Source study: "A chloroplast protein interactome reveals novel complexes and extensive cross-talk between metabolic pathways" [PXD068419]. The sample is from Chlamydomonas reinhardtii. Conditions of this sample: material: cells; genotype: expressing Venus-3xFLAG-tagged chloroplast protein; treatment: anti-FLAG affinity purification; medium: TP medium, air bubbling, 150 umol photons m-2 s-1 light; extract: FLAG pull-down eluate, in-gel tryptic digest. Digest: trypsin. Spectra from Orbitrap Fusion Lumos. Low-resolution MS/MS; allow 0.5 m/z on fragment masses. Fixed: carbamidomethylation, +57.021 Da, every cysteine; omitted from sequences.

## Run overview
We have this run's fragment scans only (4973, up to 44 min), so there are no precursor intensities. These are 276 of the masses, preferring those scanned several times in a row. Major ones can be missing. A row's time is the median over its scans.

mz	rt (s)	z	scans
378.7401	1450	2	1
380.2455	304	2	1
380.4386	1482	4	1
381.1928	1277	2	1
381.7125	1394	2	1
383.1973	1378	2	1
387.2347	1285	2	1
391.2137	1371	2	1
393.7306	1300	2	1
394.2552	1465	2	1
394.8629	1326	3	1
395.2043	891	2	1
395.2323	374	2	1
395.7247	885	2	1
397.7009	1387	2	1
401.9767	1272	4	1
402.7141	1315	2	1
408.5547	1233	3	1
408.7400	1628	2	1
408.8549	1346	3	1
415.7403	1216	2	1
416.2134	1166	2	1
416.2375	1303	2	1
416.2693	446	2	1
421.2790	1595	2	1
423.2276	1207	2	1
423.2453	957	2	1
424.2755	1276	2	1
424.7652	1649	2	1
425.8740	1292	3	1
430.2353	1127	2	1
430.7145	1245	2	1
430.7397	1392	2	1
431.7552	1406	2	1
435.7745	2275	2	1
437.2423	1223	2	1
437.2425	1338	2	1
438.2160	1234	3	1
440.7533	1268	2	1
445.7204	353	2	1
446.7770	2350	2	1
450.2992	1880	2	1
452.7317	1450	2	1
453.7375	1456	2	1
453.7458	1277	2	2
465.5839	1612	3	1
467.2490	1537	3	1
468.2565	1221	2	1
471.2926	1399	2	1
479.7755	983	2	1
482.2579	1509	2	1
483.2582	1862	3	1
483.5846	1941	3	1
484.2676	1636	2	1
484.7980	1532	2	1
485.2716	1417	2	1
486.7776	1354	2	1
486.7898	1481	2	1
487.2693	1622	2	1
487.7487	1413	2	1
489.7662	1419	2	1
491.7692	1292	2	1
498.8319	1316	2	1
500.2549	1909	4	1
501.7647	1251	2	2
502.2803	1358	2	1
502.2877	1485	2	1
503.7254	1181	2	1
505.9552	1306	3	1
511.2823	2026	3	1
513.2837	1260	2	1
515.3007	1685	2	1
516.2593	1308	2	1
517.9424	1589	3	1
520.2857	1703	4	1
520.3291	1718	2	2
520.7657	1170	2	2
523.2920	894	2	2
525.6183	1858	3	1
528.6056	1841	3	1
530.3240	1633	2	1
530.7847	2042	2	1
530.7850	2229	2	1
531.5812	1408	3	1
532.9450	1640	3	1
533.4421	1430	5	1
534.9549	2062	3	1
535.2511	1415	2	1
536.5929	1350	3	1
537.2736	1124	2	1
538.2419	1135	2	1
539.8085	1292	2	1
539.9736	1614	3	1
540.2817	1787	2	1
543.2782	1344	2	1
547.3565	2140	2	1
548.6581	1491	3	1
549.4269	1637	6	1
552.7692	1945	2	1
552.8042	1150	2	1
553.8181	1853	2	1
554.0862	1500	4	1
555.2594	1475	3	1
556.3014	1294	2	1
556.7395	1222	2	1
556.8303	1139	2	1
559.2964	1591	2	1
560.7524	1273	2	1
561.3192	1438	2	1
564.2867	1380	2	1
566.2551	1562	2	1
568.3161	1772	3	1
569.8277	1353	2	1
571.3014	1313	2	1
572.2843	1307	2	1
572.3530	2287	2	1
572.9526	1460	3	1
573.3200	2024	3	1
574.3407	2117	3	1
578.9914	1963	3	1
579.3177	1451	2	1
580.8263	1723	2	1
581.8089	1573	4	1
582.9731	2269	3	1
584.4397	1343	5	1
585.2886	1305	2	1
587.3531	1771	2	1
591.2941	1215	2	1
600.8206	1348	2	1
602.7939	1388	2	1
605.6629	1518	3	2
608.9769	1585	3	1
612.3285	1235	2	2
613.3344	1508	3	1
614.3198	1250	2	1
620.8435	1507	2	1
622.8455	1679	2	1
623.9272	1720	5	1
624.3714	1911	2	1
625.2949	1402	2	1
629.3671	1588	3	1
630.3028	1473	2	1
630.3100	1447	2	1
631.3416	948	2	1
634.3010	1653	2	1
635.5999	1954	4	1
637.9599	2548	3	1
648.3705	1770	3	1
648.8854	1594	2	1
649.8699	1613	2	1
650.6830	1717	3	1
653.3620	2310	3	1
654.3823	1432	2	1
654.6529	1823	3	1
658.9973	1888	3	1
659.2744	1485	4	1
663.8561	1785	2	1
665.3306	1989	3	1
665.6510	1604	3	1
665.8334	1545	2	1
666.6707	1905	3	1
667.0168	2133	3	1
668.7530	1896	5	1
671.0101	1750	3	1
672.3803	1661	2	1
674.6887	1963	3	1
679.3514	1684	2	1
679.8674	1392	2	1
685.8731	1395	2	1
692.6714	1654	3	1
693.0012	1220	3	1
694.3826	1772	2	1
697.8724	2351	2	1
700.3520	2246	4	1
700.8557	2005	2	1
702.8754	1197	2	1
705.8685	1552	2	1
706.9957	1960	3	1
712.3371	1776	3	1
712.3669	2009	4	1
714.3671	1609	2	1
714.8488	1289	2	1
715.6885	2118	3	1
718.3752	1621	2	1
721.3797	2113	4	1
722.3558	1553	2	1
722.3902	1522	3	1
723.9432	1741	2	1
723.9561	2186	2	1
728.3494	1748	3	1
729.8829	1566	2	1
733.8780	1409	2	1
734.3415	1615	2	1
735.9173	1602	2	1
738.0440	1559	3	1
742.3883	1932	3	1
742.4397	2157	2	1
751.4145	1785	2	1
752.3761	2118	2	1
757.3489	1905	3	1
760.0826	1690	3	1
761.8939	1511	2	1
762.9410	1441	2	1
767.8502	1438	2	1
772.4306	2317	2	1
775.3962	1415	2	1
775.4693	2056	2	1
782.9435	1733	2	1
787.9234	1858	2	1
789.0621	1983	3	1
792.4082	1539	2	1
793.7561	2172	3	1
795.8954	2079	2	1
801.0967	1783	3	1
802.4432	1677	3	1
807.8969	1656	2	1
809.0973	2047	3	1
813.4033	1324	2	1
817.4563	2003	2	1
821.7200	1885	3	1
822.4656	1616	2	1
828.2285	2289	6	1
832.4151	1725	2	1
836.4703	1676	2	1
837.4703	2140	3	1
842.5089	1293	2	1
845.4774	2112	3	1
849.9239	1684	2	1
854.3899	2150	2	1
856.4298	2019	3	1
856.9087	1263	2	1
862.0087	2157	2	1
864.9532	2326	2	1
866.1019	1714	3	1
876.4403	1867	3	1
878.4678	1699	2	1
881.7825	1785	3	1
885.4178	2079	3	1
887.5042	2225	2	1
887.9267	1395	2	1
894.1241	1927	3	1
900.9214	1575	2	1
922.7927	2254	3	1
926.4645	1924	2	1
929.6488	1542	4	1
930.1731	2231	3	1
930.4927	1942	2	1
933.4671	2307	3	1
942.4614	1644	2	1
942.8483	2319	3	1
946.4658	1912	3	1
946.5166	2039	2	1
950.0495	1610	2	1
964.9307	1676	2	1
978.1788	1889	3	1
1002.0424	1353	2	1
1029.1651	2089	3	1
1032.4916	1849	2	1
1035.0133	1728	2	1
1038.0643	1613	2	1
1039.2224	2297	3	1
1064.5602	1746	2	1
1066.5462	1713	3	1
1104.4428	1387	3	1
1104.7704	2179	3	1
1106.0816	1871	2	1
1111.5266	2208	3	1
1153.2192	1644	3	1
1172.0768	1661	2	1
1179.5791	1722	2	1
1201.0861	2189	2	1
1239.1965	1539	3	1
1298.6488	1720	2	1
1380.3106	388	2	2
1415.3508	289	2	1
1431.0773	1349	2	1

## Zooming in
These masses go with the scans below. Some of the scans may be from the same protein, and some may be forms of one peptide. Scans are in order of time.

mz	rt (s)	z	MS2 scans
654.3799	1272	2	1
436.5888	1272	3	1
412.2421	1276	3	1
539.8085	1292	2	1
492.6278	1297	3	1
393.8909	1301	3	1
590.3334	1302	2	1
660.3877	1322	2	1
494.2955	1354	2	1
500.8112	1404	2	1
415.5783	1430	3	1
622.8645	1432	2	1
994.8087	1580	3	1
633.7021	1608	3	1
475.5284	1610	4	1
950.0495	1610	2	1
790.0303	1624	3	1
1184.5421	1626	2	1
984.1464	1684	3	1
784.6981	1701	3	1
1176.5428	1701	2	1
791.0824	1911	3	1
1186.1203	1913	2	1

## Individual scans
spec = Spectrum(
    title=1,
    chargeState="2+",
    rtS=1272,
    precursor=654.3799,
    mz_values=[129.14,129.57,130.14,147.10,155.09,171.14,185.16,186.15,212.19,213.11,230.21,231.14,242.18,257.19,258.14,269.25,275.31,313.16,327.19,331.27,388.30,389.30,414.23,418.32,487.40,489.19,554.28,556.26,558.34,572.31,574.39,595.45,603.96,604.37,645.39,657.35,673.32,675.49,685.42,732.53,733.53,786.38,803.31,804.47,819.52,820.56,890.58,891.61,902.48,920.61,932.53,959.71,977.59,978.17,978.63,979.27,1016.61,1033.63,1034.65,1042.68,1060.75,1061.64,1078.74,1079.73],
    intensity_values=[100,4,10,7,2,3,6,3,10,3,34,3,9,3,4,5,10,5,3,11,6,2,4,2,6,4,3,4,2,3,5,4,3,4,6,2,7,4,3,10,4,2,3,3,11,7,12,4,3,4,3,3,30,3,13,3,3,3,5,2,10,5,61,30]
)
Fragment ions:
- 147.10: y1+
- 275.31: y2+
- 388.30: y3+
- 487.40: y4+
- 574.39: y5+
- 675.49: y6+
- 732.53: y7+
- 819.52: y8+
- 890.58: y9+
- 977.59: y10+
- 1078.74: y11+
- 603.96: y12++
- 230.21: b2+
- 331.27: b3+
- 418.32: b4+
- 920.61: b10+
- 1033.63: b11+
- 129.14: y1-H2O+
- 257.19: y2-H2O+
- 258.14: y2-NH3+
- 212.19: b2-H2O+
- 313.16: b3-H2O+
- 558.34: b6-H2O+
- 804.47: b9-NH3+
- 902.48: b10-H2O+
- 1016.61: b11-NH3+
- 645.39: prec-H2O++
- 733.53: y7+ isotope
- 820.56: y8+ isotope
- 891.61: y9+ isotope
- 1079.73: y11+ isotope
First choice: TKTSASGTSVLKK (near certain)

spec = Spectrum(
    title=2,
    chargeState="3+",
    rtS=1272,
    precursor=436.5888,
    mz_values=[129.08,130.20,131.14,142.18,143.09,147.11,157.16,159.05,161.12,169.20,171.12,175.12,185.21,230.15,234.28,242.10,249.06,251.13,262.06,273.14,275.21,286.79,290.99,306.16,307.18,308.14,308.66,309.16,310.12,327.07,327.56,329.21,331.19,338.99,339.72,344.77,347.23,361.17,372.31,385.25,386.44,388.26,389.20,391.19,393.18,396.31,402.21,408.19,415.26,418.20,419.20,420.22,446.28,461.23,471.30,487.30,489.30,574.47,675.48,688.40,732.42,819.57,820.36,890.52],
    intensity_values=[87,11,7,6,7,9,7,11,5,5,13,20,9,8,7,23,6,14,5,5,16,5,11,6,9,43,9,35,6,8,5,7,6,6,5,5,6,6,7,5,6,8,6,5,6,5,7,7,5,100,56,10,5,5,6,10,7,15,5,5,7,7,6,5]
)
The same neutral mass as scan 1, in a different charge state and at about the same time. The peaks in common include scan 1's y2+, y3+, y4+, y5+, y6+, y7+, y8+ and y9+.
Fragment ions:
- 147.11: y1+
- 275.21: y2+
- 388.26: y3+
- 487.30: y4+
- 574.47: y5+
- 675.48: y6+
- 732.42: y7+
- 819.57: y8+
- 890.52: y9+
- 230.15: b2+
- 331.19: b3+
- 418.20: b4+
- 129.08: y1-H2O+
- 471.30: b5-H2O+
- 308.14: b7-H2O++
First choice: TKTSASGTSVLKK (near certain)

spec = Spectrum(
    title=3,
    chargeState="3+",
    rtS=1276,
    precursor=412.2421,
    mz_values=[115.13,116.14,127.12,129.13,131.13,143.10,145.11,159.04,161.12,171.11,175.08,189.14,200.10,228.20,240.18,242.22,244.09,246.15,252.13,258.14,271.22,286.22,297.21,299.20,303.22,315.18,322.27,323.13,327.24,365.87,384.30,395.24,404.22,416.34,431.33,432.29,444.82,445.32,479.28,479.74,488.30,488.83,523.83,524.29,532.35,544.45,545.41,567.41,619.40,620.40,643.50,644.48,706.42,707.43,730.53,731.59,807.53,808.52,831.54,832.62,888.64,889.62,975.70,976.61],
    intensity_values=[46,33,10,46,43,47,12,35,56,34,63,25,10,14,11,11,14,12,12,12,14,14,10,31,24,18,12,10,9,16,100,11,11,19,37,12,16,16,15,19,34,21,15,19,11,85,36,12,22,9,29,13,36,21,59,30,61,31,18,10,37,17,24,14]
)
Fragment ions:
- 175.08: y1+
- 303.22: y2+
- 431.33: y3+
- 544.45: y4+
- 643.50: y5+
- 322.27: y5++
- 730.53: y6+
- 365.87: y6++
- 831.54: y7+
- 416.34: y7++
- 888.64: y8+
- 444.82: y8++
- 975.70: y9+
- 488.30: y9++
- 523.83: y10++
- 567.41: y11++
- 189.14: b2+
- 404.22: b5+
- 286.22: y2-NH3+
- 171.11: b2-H2O+
- 242.22: b3-H2O+
- 161.12: a2+
- 432.29: y3+ isotope
- 545.41: y4+ isotope
- 644.48: y5+ isotope
- 731.59: y6+ isotope
- 832.62: y7+ isotope
- 889.62: y8+ isotope
- 976.61: y9+ isotope
First choice: TSASGTSVLKKR (near certain)

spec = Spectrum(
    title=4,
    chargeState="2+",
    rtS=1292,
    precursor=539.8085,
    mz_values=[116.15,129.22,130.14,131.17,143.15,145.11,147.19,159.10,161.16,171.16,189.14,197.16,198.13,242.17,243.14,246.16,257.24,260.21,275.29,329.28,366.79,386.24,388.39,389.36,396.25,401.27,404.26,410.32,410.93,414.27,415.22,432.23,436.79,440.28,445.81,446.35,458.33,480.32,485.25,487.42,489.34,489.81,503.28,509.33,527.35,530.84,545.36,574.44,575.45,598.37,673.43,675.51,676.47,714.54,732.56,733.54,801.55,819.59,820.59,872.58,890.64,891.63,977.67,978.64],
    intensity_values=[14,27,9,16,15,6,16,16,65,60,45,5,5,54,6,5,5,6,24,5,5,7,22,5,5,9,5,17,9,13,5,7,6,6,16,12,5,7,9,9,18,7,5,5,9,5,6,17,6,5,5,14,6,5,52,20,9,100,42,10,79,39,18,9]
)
Relative to scan 3, the neutral mass is about 156.10 Da lighter. Recurring here: scan 3's b2+ and b5+. Moved by the same mass: that scan's y2+ to 147.19 (y1+ here), y3+ to 275.29 (y2+ here), y4+ to 388.39 (y3+ here), y5+ to 487.42 (y4+ here), y6+ to 574.44 (y5+ here).
Fragment ions:
- 147.19: y1+
- 275.29: y2+
- 388.39: y3+
- 487.42: y4+
- 574.44: y5+
- 675.51: y6+
- 732.56: y7+
- 366.79: y7++
- 819.59: y8+
- 410.32: y8++
- 890.64: y9+
- 445.81: y9++
- 977.67: y10+
- 489.34: y10++
- 189.14: b2+
- 260.21: b3+
- 404.26: b5+
- 129.22: y1-H2O+
- 257.24: y2-H2O+
- 714.54: y7-H2O+
- 801.55: y8-H2O+
- 872.58: y9-H2O+
- 171.16: b2-H2O+
- 242.17: b3-H2O+
- 386.24: b5-H2O+
- 673.43: b8-H2O+
- 161.16: a2+
- 530.84: prec-H2O++
- 389.36: y3+ isotope
- 575.45: y5+ isotope
- 676.47: y6+ isotope
- 733.54: y7+ isotope
- 820.59: y8+ isotope
- 891.63: y9+ isotope
- 978.64: y10+ isotope
First choice: TSASGTSVLKK (near certain)

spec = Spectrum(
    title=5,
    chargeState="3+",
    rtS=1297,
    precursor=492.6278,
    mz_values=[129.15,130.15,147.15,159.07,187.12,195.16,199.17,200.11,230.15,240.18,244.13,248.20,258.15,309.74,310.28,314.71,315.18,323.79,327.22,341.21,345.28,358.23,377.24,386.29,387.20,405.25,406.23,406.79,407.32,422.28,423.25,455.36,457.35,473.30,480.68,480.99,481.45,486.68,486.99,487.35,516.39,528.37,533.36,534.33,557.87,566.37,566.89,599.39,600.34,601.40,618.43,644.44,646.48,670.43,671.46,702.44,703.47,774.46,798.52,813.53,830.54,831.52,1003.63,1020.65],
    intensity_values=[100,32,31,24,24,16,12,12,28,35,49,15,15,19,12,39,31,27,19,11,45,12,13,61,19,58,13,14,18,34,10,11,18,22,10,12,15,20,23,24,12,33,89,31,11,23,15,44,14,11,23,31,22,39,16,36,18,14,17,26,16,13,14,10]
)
Fragment ions:
- 147.15: y1+
- 248.20: y2+
- 345.28: y3+
- 473.30: y4+
- 601.40: y5+
- 702.44: y6+
- 830.54: y7+
- 315.18: y8+++
- 358.23: y9+++
- 258.15: b2+
- 405.25: b3+
- 533.36: b4+
- 646.48: b5+
- 323.79: b5++
- 774.46: b6+
- 1003.63: b8+
- 566.37: b9++
- 327.22: y3-H2O+
- 455.36: y4-H2O+
- 240.18: b2-H2O+
- 377.24: a3+
- 618.43: a5+
- 129.15: a1+ or y1-H2O+
- 230.15: a2+ or y2-H2O+
- 486.99: prec-H2O+++
- 406.23: b3+ isotope
- 534.33: b4+ isotope
- 703.47: y6+ isotope
First choice: RTFKIQTQKPTK (near certain)

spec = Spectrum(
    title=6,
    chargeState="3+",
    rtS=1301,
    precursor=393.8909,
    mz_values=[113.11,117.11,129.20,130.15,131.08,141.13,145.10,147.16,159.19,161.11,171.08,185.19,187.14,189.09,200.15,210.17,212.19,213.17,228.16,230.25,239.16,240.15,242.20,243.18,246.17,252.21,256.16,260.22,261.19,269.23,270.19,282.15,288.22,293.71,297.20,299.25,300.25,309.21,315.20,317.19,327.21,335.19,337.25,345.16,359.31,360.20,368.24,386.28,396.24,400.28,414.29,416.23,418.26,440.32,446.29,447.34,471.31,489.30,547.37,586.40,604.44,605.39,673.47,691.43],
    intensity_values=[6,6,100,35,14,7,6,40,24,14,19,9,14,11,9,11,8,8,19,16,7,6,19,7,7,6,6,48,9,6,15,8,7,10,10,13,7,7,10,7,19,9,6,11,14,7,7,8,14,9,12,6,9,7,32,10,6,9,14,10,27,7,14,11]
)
Compared with scan 2, this peptide measures about 128.09 Da lighter. Recurring here: that scan's b2+, b4+ and y1+. Shifted by that mass: scan 2's y3+ to 260.22 (y2+ here), y4+ to 359.31 (y3+ here), y5+ to 446.29 (y4+ here), y6+ to 547.37 (y5+ here), y7+ to 604.44 (y6+ here).
Fragment ions:
- 147.16: y1+
- 260.22: y2+
- 359.31: y3+
- 446.29: y4+
- 547.37: y5+
- 604.44: y6+
- 691.43: y7+
- 230.25: b2+
- 418.26: b4+
- 489.30: b5+
- 317.19: b7++
- 129.20: y1-H2O+
- 242.20: y2-H2O+
- 337.25: y7-H2O++
- 212.19: b2-H2O+
- 213.17: b2-NH3+
- 400.28: b4-H2O+
- 471.31: b5-H2O+
- 447.34: y4+ isotope
- 605.39: y6+ isotope
First choice: TKTSASGTSVLK (near certain)

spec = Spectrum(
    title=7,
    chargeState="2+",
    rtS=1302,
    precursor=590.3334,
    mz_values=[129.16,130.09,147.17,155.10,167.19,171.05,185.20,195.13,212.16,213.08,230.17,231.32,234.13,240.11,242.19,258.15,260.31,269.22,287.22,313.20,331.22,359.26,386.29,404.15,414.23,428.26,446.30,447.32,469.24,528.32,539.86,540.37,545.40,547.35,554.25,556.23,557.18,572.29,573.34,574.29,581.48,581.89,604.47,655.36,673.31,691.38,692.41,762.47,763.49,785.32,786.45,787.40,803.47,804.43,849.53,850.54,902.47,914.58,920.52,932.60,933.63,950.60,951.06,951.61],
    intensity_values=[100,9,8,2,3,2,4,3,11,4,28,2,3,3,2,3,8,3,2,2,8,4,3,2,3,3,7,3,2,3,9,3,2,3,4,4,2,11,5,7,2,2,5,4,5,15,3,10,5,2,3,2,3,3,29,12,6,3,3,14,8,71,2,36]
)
The same neutral mass as scan 6, at another charge and at about the same time. Shared peaks include that scan's b2+, y1+, y2+, y3+, y4+, y5+, y6+ and y7+.
Fragment ions:
- 147.17: y1+
- 260.31: y2+
- 359.26: y3+
- 446.30: y4+
- 547.35: y5+
- 604.47: y6+
- 691.38: y7+
- 762.47: y8+
- 849.53: y9+
- 950.60: y10+
- 539.86: y11++
- 230.17: b2+
- 331.22: b3+
- 920.52: b10+
- 129.16: y1-H2O+
- 242.19: y2-H2O+
- 932.60: y10-H2O+
- 212.16: b2-H2O+
- 313.20: b3-H2O+
- 803.47: b9-H2O+
- 902.47: b10-H2O+
- 692.41: y7+ isotope
- 763.49: y8+ isotope
- 850.54: y9+ isotope
First choice: TKTSASGTSVLK (near certain)

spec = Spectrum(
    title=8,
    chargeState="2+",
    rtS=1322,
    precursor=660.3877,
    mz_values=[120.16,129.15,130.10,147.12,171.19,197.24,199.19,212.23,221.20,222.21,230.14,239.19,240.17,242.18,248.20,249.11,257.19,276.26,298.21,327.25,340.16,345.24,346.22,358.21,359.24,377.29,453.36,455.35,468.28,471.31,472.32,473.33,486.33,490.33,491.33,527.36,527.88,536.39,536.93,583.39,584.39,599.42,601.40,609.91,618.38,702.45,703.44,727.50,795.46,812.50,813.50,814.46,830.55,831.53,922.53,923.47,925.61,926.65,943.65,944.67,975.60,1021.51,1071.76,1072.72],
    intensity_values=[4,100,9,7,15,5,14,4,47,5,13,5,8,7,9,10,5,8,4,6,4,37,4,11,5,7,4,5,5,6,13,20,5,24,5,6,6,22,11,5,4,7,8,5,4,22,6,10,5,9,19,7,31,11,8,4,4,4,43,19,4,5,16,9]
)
Compared with scan 5, this peptide measures about 156.10 Da lighter. Shared peaks include that scan's y1+, y2+, y3+, y5+, y6+ and y7+. Moved by the same mass: scan 5's b3+ to 249.11 (b2+ here), b4+ to 377.29 (b3+ here), b5+ to 490.33 (b4+ here), b6+ to 618.38 (b5+ here).
Fragment ions:
- 147.12: y1+
- 248.20: y2+
- 345.24: y3+
- 601.40: y5+
- 702.45: y6+
- 830.55: y7+
- 943.65: y8+
- 1071.76: y9+
- 536.39: y9++
- 609.91: y10++
- 249.11: b2+
- 377.29: b3+
- 490.33: b4+
- 618.38: b5+
- 975.60: b8+
- 129.15: y1-H2O+
- 230.14: y2-H2O+
- 327.25: y3-H2O+
- 455.35: y4-H2O+
- 583.39: y5-H2O+
- 812.50: y7-H2O+
- 813.50: y7-NH3+
- 925.61: y8-H2O+
- 926.65: y8-NH3+
- 472.32: b4-H2O+
- 221.20: a2+
- 473.33: y4+ or b4-NH3+
- 120.16: imm(F)
- 491.33: b4+ isotope
- 703.44: y6+ isotope
- 814.46: y7-NH3+ isotope
- 831.53: y7+ isotope
- 944.67: y8+ isotope
First choice: TFKIQTQKPTK (near certain)

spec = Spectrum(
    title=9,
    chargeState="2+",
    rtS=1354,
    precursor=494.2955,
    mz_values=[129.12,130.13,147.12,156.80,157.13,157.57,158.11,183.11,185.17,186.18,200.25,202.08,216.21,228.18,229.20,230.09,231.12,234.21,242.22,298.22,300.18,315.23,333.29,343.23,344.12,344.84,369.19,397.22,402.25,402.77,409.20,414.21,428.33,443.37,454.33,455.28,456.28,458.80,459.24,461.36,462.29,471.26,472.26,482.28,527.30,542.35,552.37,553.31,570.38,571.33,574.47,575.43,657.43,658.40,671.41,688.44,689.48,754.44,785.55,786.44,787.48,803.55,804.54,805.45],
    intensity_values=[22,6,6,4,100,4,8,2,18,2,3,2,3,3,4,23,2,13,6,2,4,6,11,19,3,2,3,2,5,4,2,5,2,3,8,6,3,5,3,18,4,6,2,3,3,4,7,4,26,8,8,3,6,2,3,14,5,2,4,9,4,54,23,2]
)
Fragment ions:
- 147.12: y1+
- 234.21: y2+
- 333.29: y3+
- 461.36: y4+
- 574.47: y5+
- 688.44: y6+
- 803.55: y7+
- 185.17: b2+
- 300.18: b3+
- 414.21: b4+
- 527.30: b5+
- 754.44: b7+
- 129.12: y1-H2O+
- 216.21: y2-H2O+
- 315.23: y3-H2O+
- 443.37: y4-H2O+
- 671.41: y6-NH3+
- 785.55: y7-H2O+
- 786.44: y7-NH3+
- 397.22: b4-NH3+
- 157.13: a2+
- 462.29: y4+ isotope
- 575.43: y5+ isotope
- 689.48: y6+ isotope
- 787.48: y7-NH3+ isotope
- 804.54: y7+ isotope
First choice: AIDNIKVSK (near certain)

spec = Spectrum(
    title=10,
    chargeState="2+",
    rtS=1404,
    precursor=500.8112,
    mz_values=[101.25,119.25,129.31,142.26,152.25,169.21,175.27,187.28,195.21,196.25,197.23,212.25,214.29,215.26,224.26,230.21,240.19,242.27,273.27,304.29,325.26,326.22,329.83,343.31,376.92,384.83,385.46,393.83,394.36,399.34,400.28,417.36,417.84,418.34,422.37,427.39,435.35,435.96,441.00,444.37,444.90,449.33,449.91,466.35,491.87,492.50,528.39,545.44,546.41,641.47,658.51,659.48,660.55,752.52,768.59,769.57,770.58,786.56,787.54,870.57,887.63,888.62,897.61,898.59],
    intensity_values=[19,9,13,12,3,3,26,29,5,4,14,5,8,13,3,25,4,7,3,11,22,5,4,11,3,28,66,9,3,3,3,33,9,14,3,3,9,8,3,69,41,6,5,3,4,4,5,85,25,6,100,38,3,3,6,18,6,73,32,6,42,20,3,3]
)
Fragment ions:
- 175.27: y1+
- 304.29: y2+
- 417.36: y3+
- 545.44: y4+
- 273.27: y4++
- 658.51: y5+
- 329.83: y5++
- 786.56: y6+
- 393.83: y6++
- 887.63: y7+
- 444.37: y7++
- 215.26: b2+
- 343.31: b3+
- 399.34: y3-H2O+
- 528.39: y4-NH3+
- 641.47: y5-NH3+
- 768.59: y6-H2O+
- 769.57: y6-NH3+
- 384.83: y6-H2O++
- 870.57: y7-NH3+
- 435.35: y7-H2O++
- 197.23: b2-H2O+
- 325.26: b3-H2O+
- 187.28: a2+
- 491.87: prec-H2O++
- 546.41: y4+ isotope
- 659.48: y5+ isotope
- 770.58: y6-NH3+ isotope
- 787.54: y6+ isotope
- 888.62: y7+ isotope
First choice: ITQIKIER (near certain)

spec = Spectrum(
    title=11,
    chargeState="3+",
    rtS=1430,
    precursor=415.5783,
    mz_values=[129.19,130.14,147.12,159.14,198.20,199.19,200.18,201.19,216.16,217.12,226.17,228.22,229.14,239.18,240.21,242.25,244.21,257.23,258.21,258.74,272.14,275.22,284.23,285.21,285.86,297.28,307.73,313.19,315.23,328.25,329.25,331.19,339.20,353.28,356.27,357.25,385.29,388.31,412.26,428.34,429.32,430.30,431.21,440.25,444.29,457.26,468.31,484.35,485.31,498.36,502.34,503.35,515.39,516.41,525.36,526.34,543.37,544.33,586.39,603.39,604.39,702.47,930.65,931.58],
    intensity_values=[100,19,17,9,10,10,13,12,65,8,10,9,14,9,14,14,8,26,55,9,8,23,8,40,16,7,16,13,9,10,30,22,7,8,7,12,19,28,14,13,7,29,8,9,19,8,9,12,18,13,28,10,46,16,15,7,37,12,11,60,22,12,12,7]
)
Fragment ions:
- 147.12: y1+
- 275.22: y2+
- 388.31: y3+
- 502.34: y4+
- 603.39: y5+
- 702.47: y6+
- 930.65: y8+
- 315.23: b3+
- 430.30: b4+
- 543.37: b5+
- 272.14: b5++
- 129.19: y1-H2O+
- 257.23: y2-H2O+
- 258.21: y2-NH3+
- 484.35: y4-H2O+
- 485.31: y4-NH3+
- 586.39: y5-NH3+
- 297.28: b3-H2O+
- 412.26: b4-H2O+
- 525.36: b5-H2O+
- 159.14: a2+
- 431.21: b4+ isotope
- 503.35: y4+ isotope
- 544.33: b5+ isotope
- 604.39: y5+ isotope
- 931.58: y8+ isotope
First choice: VSKDLVTNLQK (near certain)

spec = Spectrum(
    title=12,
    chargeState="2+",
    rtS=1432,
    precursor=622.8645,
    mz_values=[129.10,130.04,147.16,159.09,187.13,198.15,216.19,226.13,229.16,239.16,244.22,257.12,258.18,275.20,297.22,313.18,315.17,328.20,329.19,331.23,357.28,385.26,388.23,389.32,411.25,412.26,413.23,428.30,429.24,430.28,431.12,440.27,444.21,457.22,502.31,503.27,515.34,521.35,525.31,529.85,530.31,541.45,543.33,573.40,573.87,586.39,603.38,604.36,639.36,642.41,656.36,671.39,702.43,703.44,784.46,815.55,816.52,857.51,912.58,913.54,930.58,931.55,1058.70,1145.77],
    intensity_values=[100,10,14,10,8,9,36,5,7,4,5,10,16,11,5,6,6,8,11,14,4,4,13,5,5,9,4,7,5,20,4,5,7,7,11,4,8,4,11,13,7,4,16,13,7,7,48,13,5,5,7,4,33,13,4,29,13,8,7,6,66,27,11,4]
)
The same neutral mass as scan 11, in a different charge state and at about the same time. Recurring here: scan 11's b5+, y1+, y2+, y3+, y4+, y5+, y6+ and y8+.
Fragment ions:
- 147.16: y1+
- 275.20: y2+
- 388.23: y3+
- 502.31: y4+
- 603.38: y5+
- 702.43: y6+
- 815.55: y7+
- 930.58: y8+
- 1058.70: y9+
- 529.85: y9++
- 1145.77: y10+
- 573.40: y10++
- 187.13: b2+
- 315.17: b3+
- 430.28: b4+
- 543.33: b5+
- 642.41: b6+
- 857.51: b8+
- 129.10: y1-H2O+
- 257.12: y2-H2O+
- 258.18: y2-NH3+
- 586.39: y5-NH3+
- 912.58: y8-H2O+
- 297.22: b3-H2O+
- 412.26: b4-H2O+
- 525.31: b5-H2O+
- 159.09: a2+
- 515.34: a5+
- 389.32: y3+ isotope
- 431.12: b4+ isotope
- 503.27: y4+ isotope
- 604.36: y5+ isotope
- 703.44: y6+ isotope
- 816.52: y7+ isotope
- 931.55: y8+ isotope
First choice: VSKDLVTNLQK (near certain)

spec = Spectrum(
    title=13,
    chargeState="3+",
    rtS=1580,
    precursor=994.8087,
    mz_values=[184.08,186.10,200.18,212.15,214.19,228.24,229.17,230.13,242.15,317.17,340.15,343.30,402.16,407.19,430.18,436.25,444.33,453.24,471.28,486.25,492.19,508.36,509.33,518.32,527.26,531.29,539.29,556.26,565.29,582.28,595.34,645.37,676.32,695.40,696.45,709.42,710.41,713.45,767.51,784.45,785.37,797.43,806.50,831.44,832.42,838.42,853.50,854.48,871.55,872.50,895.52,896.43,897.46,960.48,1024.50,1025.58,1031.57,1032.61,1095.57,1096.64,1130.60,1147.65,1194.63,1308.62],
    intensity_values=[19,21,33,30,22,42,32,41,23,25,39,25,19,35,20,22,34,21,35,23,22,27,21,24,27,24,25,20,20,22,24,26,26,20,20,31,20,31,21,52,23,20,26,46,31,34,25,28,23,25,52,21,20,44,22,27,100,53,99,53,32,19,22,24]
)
Fragment ions:
- 407.19: y3+
- 508.36: y4+
- 595.34: y5+
- 709.42: y6+
- 838.42: y7+
- 895.52: y8+
- 1024.50: y9+
- 1095.57: y10+
- 1194.63: y11+
- 1308.62: y12+
- 230.13: b3+
- 471.28: b5+
- 713.45: b7+
- 784.45: b8+
- 871.55: b9+
- 436.25: b9++
- 242.15: y2-H2O+
- 212.15: b3-H2O+
- 340.15: b4-H2O+
- 453.24: b5-H2O+
- 582.28: b6-NH3+
- 695.40: b7-H2O+
- 767.51: b8-NH3+
- 853.50: b9-H2O+
- 854.48: b9-NH3+
- 785.37: b8+ isotope
- 896.43: y8+ isotope
- 1096.64: y10+ isotope
First choice: AGTQLKNASM(+15.99)QVSDNLNVAEGENSTM(+15.99)LK (near certain)

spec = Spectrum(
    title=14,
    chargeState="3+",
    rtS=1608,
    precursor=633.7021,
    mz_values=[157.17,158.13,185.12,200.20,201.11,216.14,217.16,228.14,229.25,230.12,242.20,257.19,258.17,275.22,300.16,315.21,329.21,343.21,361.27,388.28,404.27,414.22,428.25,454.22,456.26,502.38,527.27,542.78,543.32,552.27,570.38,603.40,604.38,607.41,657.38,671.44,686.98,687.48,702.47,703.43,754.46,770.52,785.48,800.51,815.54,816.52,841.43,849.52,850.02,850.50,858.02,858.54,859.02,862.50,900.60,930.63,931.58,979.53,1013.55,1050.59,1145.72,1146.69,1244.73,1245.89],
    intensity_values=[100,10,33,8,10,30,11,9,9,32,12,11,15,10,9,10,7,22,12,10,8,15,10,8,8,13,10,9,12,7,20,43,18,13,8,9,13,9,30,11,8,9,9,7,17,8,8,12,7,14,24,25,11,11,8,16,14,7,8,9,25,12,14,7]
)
Relative to scan 12, this peptide measures about 654.37 Da heavier. Recurring here: scan 12's y2+, y3+, y4+, y5+, y6+, y7+, y8+ and y10+. Shifted by that mass: scan 12's b2+ to 841.43 (b8+ here).
Fragment ions:
- 275.22: y2+
- 388.28: y3+
- 502.38: y4+
- 603.40: y5+
- 702.47: y6+
- 815.54: y7+
- 930.63: y8+
- 1145.72: y10+
- 1244.73: y11+
- 686.98: y12++
- 800.51: y14++
- 858.02: y15++
- 185.12: b2+
- 300.16: b3+
- 414.22: b4+
- 527.27: b5+
- 754.46: b7+
- 841.43: b8+
- 257.19: y2-H2O+
- 258.17: y2-NH3+
- 157.17: a2+
- 604.38: y5+ isotope
- 703.43: y6+ isotope
- 816.52: y7+ isotope
- 1146.69: y10+ isotope
- 1245.89: y11+ isotope
First choice: AIDNIKVSKDLVTNLQK (near certain)

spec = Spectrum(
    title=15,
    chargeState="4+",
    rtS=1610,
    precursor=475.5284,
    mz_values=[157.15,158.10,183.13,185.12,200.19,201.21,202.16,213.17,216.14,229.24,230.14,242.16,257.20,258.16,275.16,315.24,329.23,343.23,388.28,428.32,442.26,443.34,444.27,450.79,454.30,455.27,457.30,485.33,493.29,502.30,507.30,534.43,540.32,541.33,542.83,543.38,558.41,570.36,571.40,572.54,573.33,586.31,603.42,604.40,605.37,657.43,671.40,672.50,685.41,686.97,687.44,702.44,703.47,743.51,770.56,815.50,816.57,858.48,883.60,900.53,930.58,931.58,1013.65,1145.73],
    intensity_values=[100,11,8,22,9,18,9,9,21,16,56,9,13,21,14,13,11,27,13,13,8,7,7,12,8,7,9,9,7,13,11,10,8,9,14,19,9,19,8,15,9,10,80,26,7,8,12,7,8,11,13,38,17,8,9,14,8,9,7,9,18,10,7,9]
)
The same neutral mass as scan 14, at another charge and at about the same time. Recurring here: that scan's y4+, y5+, y6+, y7+, y8+, y10+, y12++ and y15++.
Fragment ions:
- 275.16: y2+
- 388.28: y3+
- 502.30: y4+
- 603.42: y5+
- 702.44: y6+
- 815.50: y7+
- 930.58: y8+
- 1145.73: y10+
- 686.97: y12++
- 743.51: y13++
- 858.48: y15++
- 185.12: b2+
- 542.83: b10++
- 257.20: y2-H2O+
- 258.16: y2-NH3+
- 586.31: y5-NH3+
- 685.41: y6-NH3+
- 157.15: a2+
- 485.33: b9++ or y4-NH3+
- 604.40: y5+ isotope
- 703.47: y6+ isotope
- 816.57: y7+ isotope
- 931.58: y8+ isotope
First choice: AIDNIKVSKDLVTNLQK (near certain)

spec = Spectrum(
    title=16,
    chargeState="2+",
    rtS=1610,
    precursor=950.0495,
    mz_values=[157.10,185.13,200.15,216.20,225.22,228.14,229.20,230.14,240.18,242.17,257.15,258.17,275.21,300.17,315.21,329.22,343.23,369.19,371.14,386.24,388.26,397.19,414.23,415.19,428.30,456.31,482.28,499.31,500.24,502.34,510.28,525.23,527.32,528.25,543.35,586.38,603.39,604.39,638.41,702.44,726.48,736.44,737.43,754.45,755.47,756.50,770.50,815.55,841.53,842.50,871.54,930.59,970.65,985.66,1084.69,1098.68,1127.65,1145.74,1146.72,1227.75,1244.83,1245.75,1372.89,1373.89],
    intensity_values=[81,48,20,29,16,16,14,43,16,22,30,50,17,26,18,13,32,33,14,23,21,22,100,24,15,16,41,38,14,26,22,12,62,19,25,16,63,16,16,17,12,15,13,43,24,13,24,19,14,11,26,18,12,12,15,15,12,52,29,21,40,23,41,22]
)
The same neutral mass as scan 14, at another charge and at about the same time. Recurring here: that scan's y3+, y4+, y5+, y6+, y7+, y8+, y10+ and y11+.
Fragment ions:
- 275.21: y2+
- 388.26: y3+
- 502.34: y4+
- 603.39: y5+
- 702.44: y6+
- 815.55: y7+
- 930.59: y8+
- 1145.74: y10+
- 1244.83: y11+
- 1372.89: y12+
- 185.13: b2+
- 300.17: b3+
- 414.23: b4+
- 527.32: b5+
- 754.45: b7+
- 841.53: b8+
- 1084.69: b10+
- 257.15: y2-H2O+
- 258.17: y2-NH3+
- 586.38: y5-NH3+
- 1127.65: y10-H2O+
- 1227.75: y11-NH3+
- 397.19: b4-NH3+
- 510.28: b5-NH3+
- 638.41: b6-NH3+
- 736.44: b7-H2O+
- 157.10: a2+
- 386.24: a4+
- 499.31: a5+
- 726.48: a7+
- 415.19: b4+ isotope
- 528.25: b5+ isotope
- 604.39: y5+ isotope
- 755.47: b7+ isotope
- 1146.72: y10+ isotope
- 1245.75: y11+ isotope
- 1373.89: y12+ isotope
First choice: AIDNIKVSKDLVTNLQK (near certain)

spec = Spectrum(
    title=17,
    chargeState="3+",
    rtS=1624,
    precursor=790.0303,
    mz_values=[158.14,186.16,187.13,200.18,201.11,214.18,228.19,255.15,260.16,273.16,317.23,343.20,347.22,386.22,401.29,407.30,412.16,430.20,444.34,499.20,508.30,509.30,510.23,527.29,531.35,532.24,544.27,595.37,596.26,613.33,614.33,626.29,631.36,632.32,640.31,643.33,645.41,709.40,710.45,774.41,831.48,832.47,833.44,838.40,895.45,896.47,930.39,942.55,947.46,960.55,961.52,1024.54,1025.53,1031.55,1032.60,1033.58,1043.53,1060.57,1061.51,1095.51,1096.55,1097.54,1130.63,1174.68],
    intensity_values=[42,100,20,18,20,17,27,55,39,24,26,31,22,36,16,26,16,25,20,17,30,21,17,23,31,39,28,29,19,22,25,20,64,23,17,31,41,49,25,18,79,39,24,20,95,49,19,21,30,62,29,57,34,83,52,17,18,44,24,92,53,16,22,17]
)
Compared with scan 13, the neutral mass is about 614.34 Da lighter. Shared peaks include scan 13's y3+, y4+, y5+, y6+, y7+, y8+, y9+ and y10+.
Fragment ions:
- 260.16: y2+
- 407.30: y3+
- 508.30: y4+
- 595.37: y5+
- 709.40: y6+
- 838.40: y7+
- 895.45: y8+
- 1024.54: y9+
- 1095.51: y10+
- 186.16: b2+
- 273.16: b3+
- 532.24: b5+
- 631.36: b6+
- 947.46: b9+
- 1060.57: b10+
- 1174.68: b11+
- 386.22: b4-H2O+
- 613.33: b6-H2O+
- 614.33: b6-NH3+
- 930.39: b9-NH3+
- 1043.53: b10-NH3+
- 158.14: a2+
- 632.32: b6+ isotope
- 710.45: y6+ isotope
- 896.47: y8+ isotope
- 1025.53: y9+ isotope
- 1061.51: b10+ isotope
- 1096.55: y10+ isotope
First choice: NASMQVSDNLNVAEGENSTM(+15.99)LK (near certain)

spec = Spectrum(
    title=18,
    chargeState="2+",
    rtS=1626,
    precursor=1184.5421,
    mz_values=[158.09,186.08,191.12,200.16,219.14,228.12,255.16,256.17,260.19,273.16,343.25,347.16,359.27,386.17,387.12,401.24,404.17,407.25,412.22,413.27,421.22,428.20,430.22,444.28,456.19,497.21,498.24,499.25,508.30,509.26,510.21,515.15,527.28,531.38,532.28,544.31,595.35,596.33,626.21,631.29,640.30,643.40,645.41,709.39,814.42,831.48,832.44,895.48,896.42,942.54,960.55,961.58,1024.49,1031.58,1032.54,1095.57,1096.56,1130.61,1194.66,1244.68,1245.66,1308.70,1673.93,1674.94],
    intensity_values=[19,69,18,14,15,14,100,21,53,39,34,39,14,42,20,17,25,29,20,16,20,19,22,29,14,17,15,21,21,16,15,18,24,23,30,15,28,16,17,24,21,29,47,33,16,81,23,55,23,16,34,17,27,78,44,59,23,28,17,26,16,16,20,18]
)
Same neutral mass as scan 17, at another charge and at about the same time. Shared peaks include that scan's y2+, y3+, y4+, y5+, y6+, y8+, y9+ and y10+.
Fragment ions:
- 260.19: y2+
- 407.25: y3+
- 508.30: y4+
- 595.35: y5+
- 709.39: y6+
- 895.48: y8+
- 1024.49: y9+
- 1095.57: y10+
- 1194.66: y11+
- 1308.70: y12+
- 186.08: b2+
- 273.16: b3+
- 404.17: b4+
- 532.28: b5+
- 631.29: b6+
- 255.16: b3-H2O+
- 386.17: b4-H2O+
- 515.15: b5-NH3+
- 158.09: a2+
- 896.42: y8+ isotope
- 1096.56: y10+ isotope
First choice: NASMQVSDNLNVAEGENSTM(+15.99)LK (near certain)

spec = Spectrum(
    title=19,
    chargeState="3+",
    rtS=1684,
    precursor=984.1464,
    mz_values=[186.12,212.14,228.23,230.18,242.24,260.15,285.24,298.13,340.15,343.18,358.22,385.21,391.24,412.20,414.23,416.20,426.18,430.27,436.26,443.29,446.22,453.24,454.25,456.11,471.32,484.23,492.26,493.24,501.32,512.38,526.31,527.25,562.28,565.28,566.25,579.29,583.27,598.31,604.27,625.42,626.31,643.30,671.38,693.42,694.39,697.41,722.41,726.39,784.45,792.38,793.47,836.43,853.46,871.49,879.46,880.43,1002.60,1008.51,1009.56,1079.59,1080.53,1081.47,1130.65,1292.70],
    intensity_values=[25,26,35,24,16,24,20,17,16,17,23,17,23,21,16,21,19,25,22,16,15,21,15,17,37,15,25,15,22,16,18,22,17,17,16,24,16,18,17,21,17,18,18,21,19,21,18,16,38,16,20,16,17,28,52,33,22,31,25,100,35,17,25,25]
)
Compared with scan 13, this peptide measures about 31.99 Da lighter. The peaks in common include that scan's b3+, b5+, b8+, b9+ and b9++.
Fragment ions:
- 260.15: y2+
- 391.24: y3+
- 492.26: y4+
- 579.29: y5+
- 693.42: y6+
- 879.46: y8+
- 1008.51: y9+
- 1079.59: y10+
- 1292.70: y12+
- 230.18: b3+
- 358.22: b4+
- 471.32: b5+
- 784.45: b8+
- 871.49: b9+
- 436.26: b9++
- 1002.60: b10+
- 1130.65: b11+
- 242.24: y2-H2O+
- 212.14: b3-H2O+
- 453.24: b5-H2O+
- 853.46: b9-H2O+
- 443.29: a5+
- 880.43: y8+ isotope
- 1009.56: y9+ isotope
- 1080.53: y10+ isotope
First choice: AGTQLKNASMQVSDNLNVAEGENSTMLK (near certain)

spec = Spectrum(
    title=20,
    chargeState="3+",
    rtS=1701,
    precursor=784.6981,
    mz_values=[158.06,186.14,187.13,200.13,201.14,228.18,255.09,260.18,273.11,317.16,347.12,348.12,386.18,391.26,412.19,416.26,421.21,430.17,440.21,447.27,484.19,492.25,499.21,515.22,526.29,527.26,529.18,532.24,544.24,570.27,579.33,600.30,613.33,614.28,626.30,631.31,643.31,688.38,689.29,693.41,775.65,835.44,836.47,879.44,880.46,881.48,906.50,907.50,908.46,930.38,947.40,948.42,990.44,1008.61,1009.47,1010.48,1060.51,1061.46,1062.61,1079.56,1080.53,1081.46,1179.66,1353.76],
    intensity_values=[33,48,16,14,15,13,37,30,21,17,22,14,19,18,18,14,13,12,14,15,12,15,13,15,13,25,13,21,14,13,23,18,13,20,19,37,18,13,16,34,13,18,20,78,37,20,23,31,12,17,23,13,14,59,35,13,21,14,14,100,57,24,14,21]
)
Relative to scan 17, this peptide measures about 16.00 Da lighter. Shared peaks include scan 17's b2+, b3+, b5+, b6+, b9+, b10+ and y2+. Moved by the same mass: scan 17's y3+ to 391.26, y4+ to 492.25, y5+ to 579.33, y6+ to 693.41, y8+ to 879.44.
Fragment ions:
- 260.18: y2+
- 391.26: y3+
- 492.25: y4+
- 579.33: y5+
- 693.41: y6+
- 879.44: y8+
- 440.21: y8++
- 1008.61: y9+
- 1079.56: y10+
- 186.14: b2+
- 273.11: b3+
- 532.24: b5+
- 631.31: b6+
- 947.40: b9+
- 1060.51: b10+
- 990.44: y9-H2O+
- 255.09: b3-H2O+
- 386.18: b4-H2O+
- 515.22: b5-NH3+
- 613.33: b6-H2O+
- 614.28: b6-NH3+
- 930.38: b9-NH3+
- 158.06: a2+
- 880.46: y8+ isotope
- 948.42: b9+ isotope
- 1009.47: y9+ isotope
- 1061.46: b10+ isotope
- 1080.53: y10+ isotope
First choice: NASMQVSDNLNVAEGENSTMLK (near certain)

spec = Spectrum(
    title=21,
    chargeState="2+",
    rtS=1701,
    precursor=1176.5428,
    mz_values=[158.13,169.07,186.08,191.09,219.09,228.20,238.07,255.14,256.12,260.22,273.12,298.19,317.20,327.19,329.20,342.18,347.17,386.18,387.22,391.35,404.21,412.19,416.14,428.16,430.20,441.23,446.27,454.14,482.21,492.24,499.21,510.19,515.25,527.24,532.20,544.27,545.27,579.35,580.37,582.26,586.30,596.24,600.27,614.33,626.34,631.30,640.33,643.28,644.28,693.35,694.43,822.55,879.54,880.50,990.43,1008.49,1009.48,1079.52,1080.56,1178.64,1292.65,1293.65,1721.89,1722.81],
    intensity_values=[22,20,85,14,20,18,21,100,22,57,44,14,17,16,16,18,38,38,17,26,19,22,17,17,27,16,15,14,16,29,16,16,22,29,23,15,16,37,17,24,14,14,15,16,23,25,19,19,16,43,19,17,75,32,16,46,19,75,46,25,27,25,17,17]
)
The same neutral mass as scan 20, at another charge and at about the same time. Recurring here: scan 20's y2+, y3+, y4+, y5+, y6+, y8+, y9+ and y10+.
Fragment ions:
- 260.22: y2+
- 391.35: y3+
- 492.24: y4+
- 579.35: y5+
- 693.35: y6+
- 822.55: y7+
- 879.54: y8+
- 1008.49: y9+
- 1079.52: y10+
- 1178.64: y11+
- 1292.65: y12+
- 1721.89: y16+
- 186.08: b2+
- 273.12: b3+
- 404.21: b4+
- 532.20: b5+
- 631.30: b6+
- 990.43: y9-H2O+
- 169.07: b2-NH3+
- 255.14: b3-H2O+
- 386.18: b4-H2O+
- 515.25: b5-NH3+
- 614.33: b6-NH3+
- 158.13: a2+
- 580.37: y5+ isotope
- 694.43: y6+ isotope
- 880.50: y8+ isotope
- 1009.48: y9+ isotope
- 1080.56: y10+ isotope
- 1293.65: y12+ isotope
- 1722.81: y16+ isotope
First choice: NASMQVSDNLNVAEGENSTMLK (near certain)

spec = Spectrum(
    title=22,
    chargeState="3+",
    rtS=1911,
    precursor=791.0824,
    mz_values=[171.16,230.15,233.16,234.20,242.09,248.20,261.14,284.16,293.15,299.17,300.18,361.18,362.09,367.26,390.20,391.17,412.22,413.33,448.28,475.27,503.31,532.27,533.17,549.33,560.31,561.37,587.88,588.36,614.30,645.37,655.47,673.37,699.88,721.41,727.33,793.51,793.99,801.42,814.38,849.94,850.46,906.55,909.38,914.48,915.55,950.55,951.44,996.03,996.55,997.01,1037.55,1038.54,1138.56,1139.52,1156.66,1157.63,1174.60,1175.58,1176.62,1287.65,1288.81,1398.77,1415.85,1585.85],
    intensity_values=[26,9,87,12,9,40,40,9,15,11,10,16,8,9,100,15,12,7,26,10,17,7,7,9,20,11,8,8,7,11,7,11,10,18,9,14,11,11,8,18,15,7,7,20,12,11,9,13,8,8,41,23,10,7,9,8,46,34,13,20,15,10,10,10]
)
Fragment ions:
- 248.20: y2+
- 361.18: y3+
- 448.28: y4+
- 561.37: y5+
- 721.41: y6+
- 950.55: y8+
- 1037.55: y9+
- 1174.60: y10+
- 587.88: y10++
- 1287.65: y11+
- 1415.85: y12+
- 1585.85: y14+
- 793.51: y14++
- 849.94: y15++
- 914.48: y16++
- 996.03: y17++
- 171.16: b2+
- 284.16: b3+
- 673.37: b6+
- 230.15: y2-H2O+
- 655.47: b6-H2O+
- 645.37: a6+
- 951.44: y8+ isotope
- 1038.54: y9+ isotope
- 1175.58: y10+ isotope
- 1288.81: y11+ isotope
First choice: GLIPYEIGIQIHSNDCLSITK (near certain)

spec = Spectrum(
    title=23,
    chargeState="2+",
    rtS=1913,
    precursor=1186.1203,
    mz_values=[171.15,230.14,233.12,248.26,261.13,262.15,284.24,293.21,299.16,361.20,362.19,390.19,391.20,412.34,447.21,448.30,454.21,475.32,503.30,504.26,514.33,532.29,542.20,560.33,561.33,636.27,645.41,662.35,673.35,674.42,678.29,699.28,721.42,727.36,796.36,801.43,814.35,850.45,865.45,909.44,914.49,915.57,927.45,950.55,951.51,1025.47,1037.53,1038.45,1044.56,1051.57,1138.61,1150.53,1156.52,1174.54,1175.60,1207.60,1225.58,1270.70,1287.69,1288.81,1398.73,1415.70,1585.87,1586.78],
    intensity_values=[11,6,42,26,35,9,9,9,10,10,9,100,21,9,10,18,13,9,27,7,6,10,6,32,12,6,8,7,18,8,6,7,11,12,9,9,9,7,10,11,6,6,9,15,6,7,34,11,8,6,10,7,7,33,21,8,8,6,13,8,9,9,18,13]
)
Same neutral mass as scan 22, at another charge and at about the same time. Recurring here: scan 22's y6+, y8+, y9+, y10+, y11+, y12+, y14+ and y16++.
Fragment ions:
- 248.26: y2+
- 361.20: y3+
- 448.30: y4+
- 721.42: y6+
- 950.55: y8+
- 1037.53: y9+
- 1174.54: y10+
- 1287.69: y11+
- 1415.70: y12+
- 1585.87: y14+
- 914.49: y16++
- 1044.56: y18++
- 171.15: b2+
- 284.24: b3+
- 673.35: b6+
- 230.14: y2-H2O+
- 1156.52: y10-H2O+
- 1270.70: y11-NH3+
- 1398.73: y12-NH3+
- 645.41: a6+
- 674.42: b6+ isotope
- 951.51: y8+ isotope
- 1038.45: y9+ isotope
- 1175.60: y10+ isotope
- 1288.81: y11+ isotope
- 1586.78: y14+ isotope
First choice: GLIPYEIGIQIHSNDCLSITK (near certain)

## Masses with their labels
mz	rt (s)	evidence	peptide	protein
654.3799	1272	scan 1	TKTSASGTSVLKK	rps3
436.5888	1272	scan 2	TKTSASGTSVLKK	rps3
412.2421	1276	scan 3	TSASGTSVLKKR	rps3
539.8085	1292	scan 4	TSASGTSVLKK	rps3
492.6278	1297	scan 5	RTFKIQTQKPTK	rps3
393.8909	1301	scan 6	TKTSASGTSVLK	rps3
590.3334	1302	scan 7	TKTSASGTSVLK	rps3
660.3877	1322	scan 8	TFKIQTQKPTK	rps3
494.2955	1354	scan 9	AIDNIKVSK	rps3
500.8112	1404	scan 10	ITQIKIER	rps3
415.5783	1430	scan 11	VSKDLVTNLQK	rps3
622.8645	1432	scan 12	VSKDLVTNLQK	rps3
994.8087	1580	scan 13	AGTQLKNASM(+15.99)QVSDNLNVAEGENSTM(+15.99)LK	rps3
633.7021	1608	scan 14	AIDNIKVSKDLVTNLQK	rps3
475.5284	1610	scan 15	AIDNIKVSKDLVTNLQK	rps3
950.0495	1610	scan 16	AIDNIKVSKDLVTNLQK	rps3
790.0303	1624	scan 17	NASMQVSDNLNVAEGENSTM(+15.99)LK	rps3
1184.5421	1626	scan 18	NASMQVSDNLNVAEGENSTM(+15.99)LK	rps3
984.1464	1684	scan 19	AGTQLKNASMQVSDNLNVAEGENSTMLK	rps3
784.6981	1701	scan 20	NASMQVSDNLNVAEGENSTMLK	rps3
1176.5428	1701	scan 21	NASMQVSDNLNVAEGENSTMLK	rps3
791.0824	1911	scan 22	GLIPYEIGIQIHSNDCLSITK	rps3
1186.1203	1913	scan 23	GLIPYEIGIQIHSNDCLSITK	rps3

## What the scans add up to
- Scans 1, 2, 3, 4, 5, 6, 7, 8, 9, 10, 11, 12, 13, 14, 15, 16, 17, 18, 19, 20, 21, 22 and 23: 13 peptides of Small ribosomal subunit protein uS3c (rps3, Q08365). These scans cover residues 76-121 and 129-181 of its 712 residues.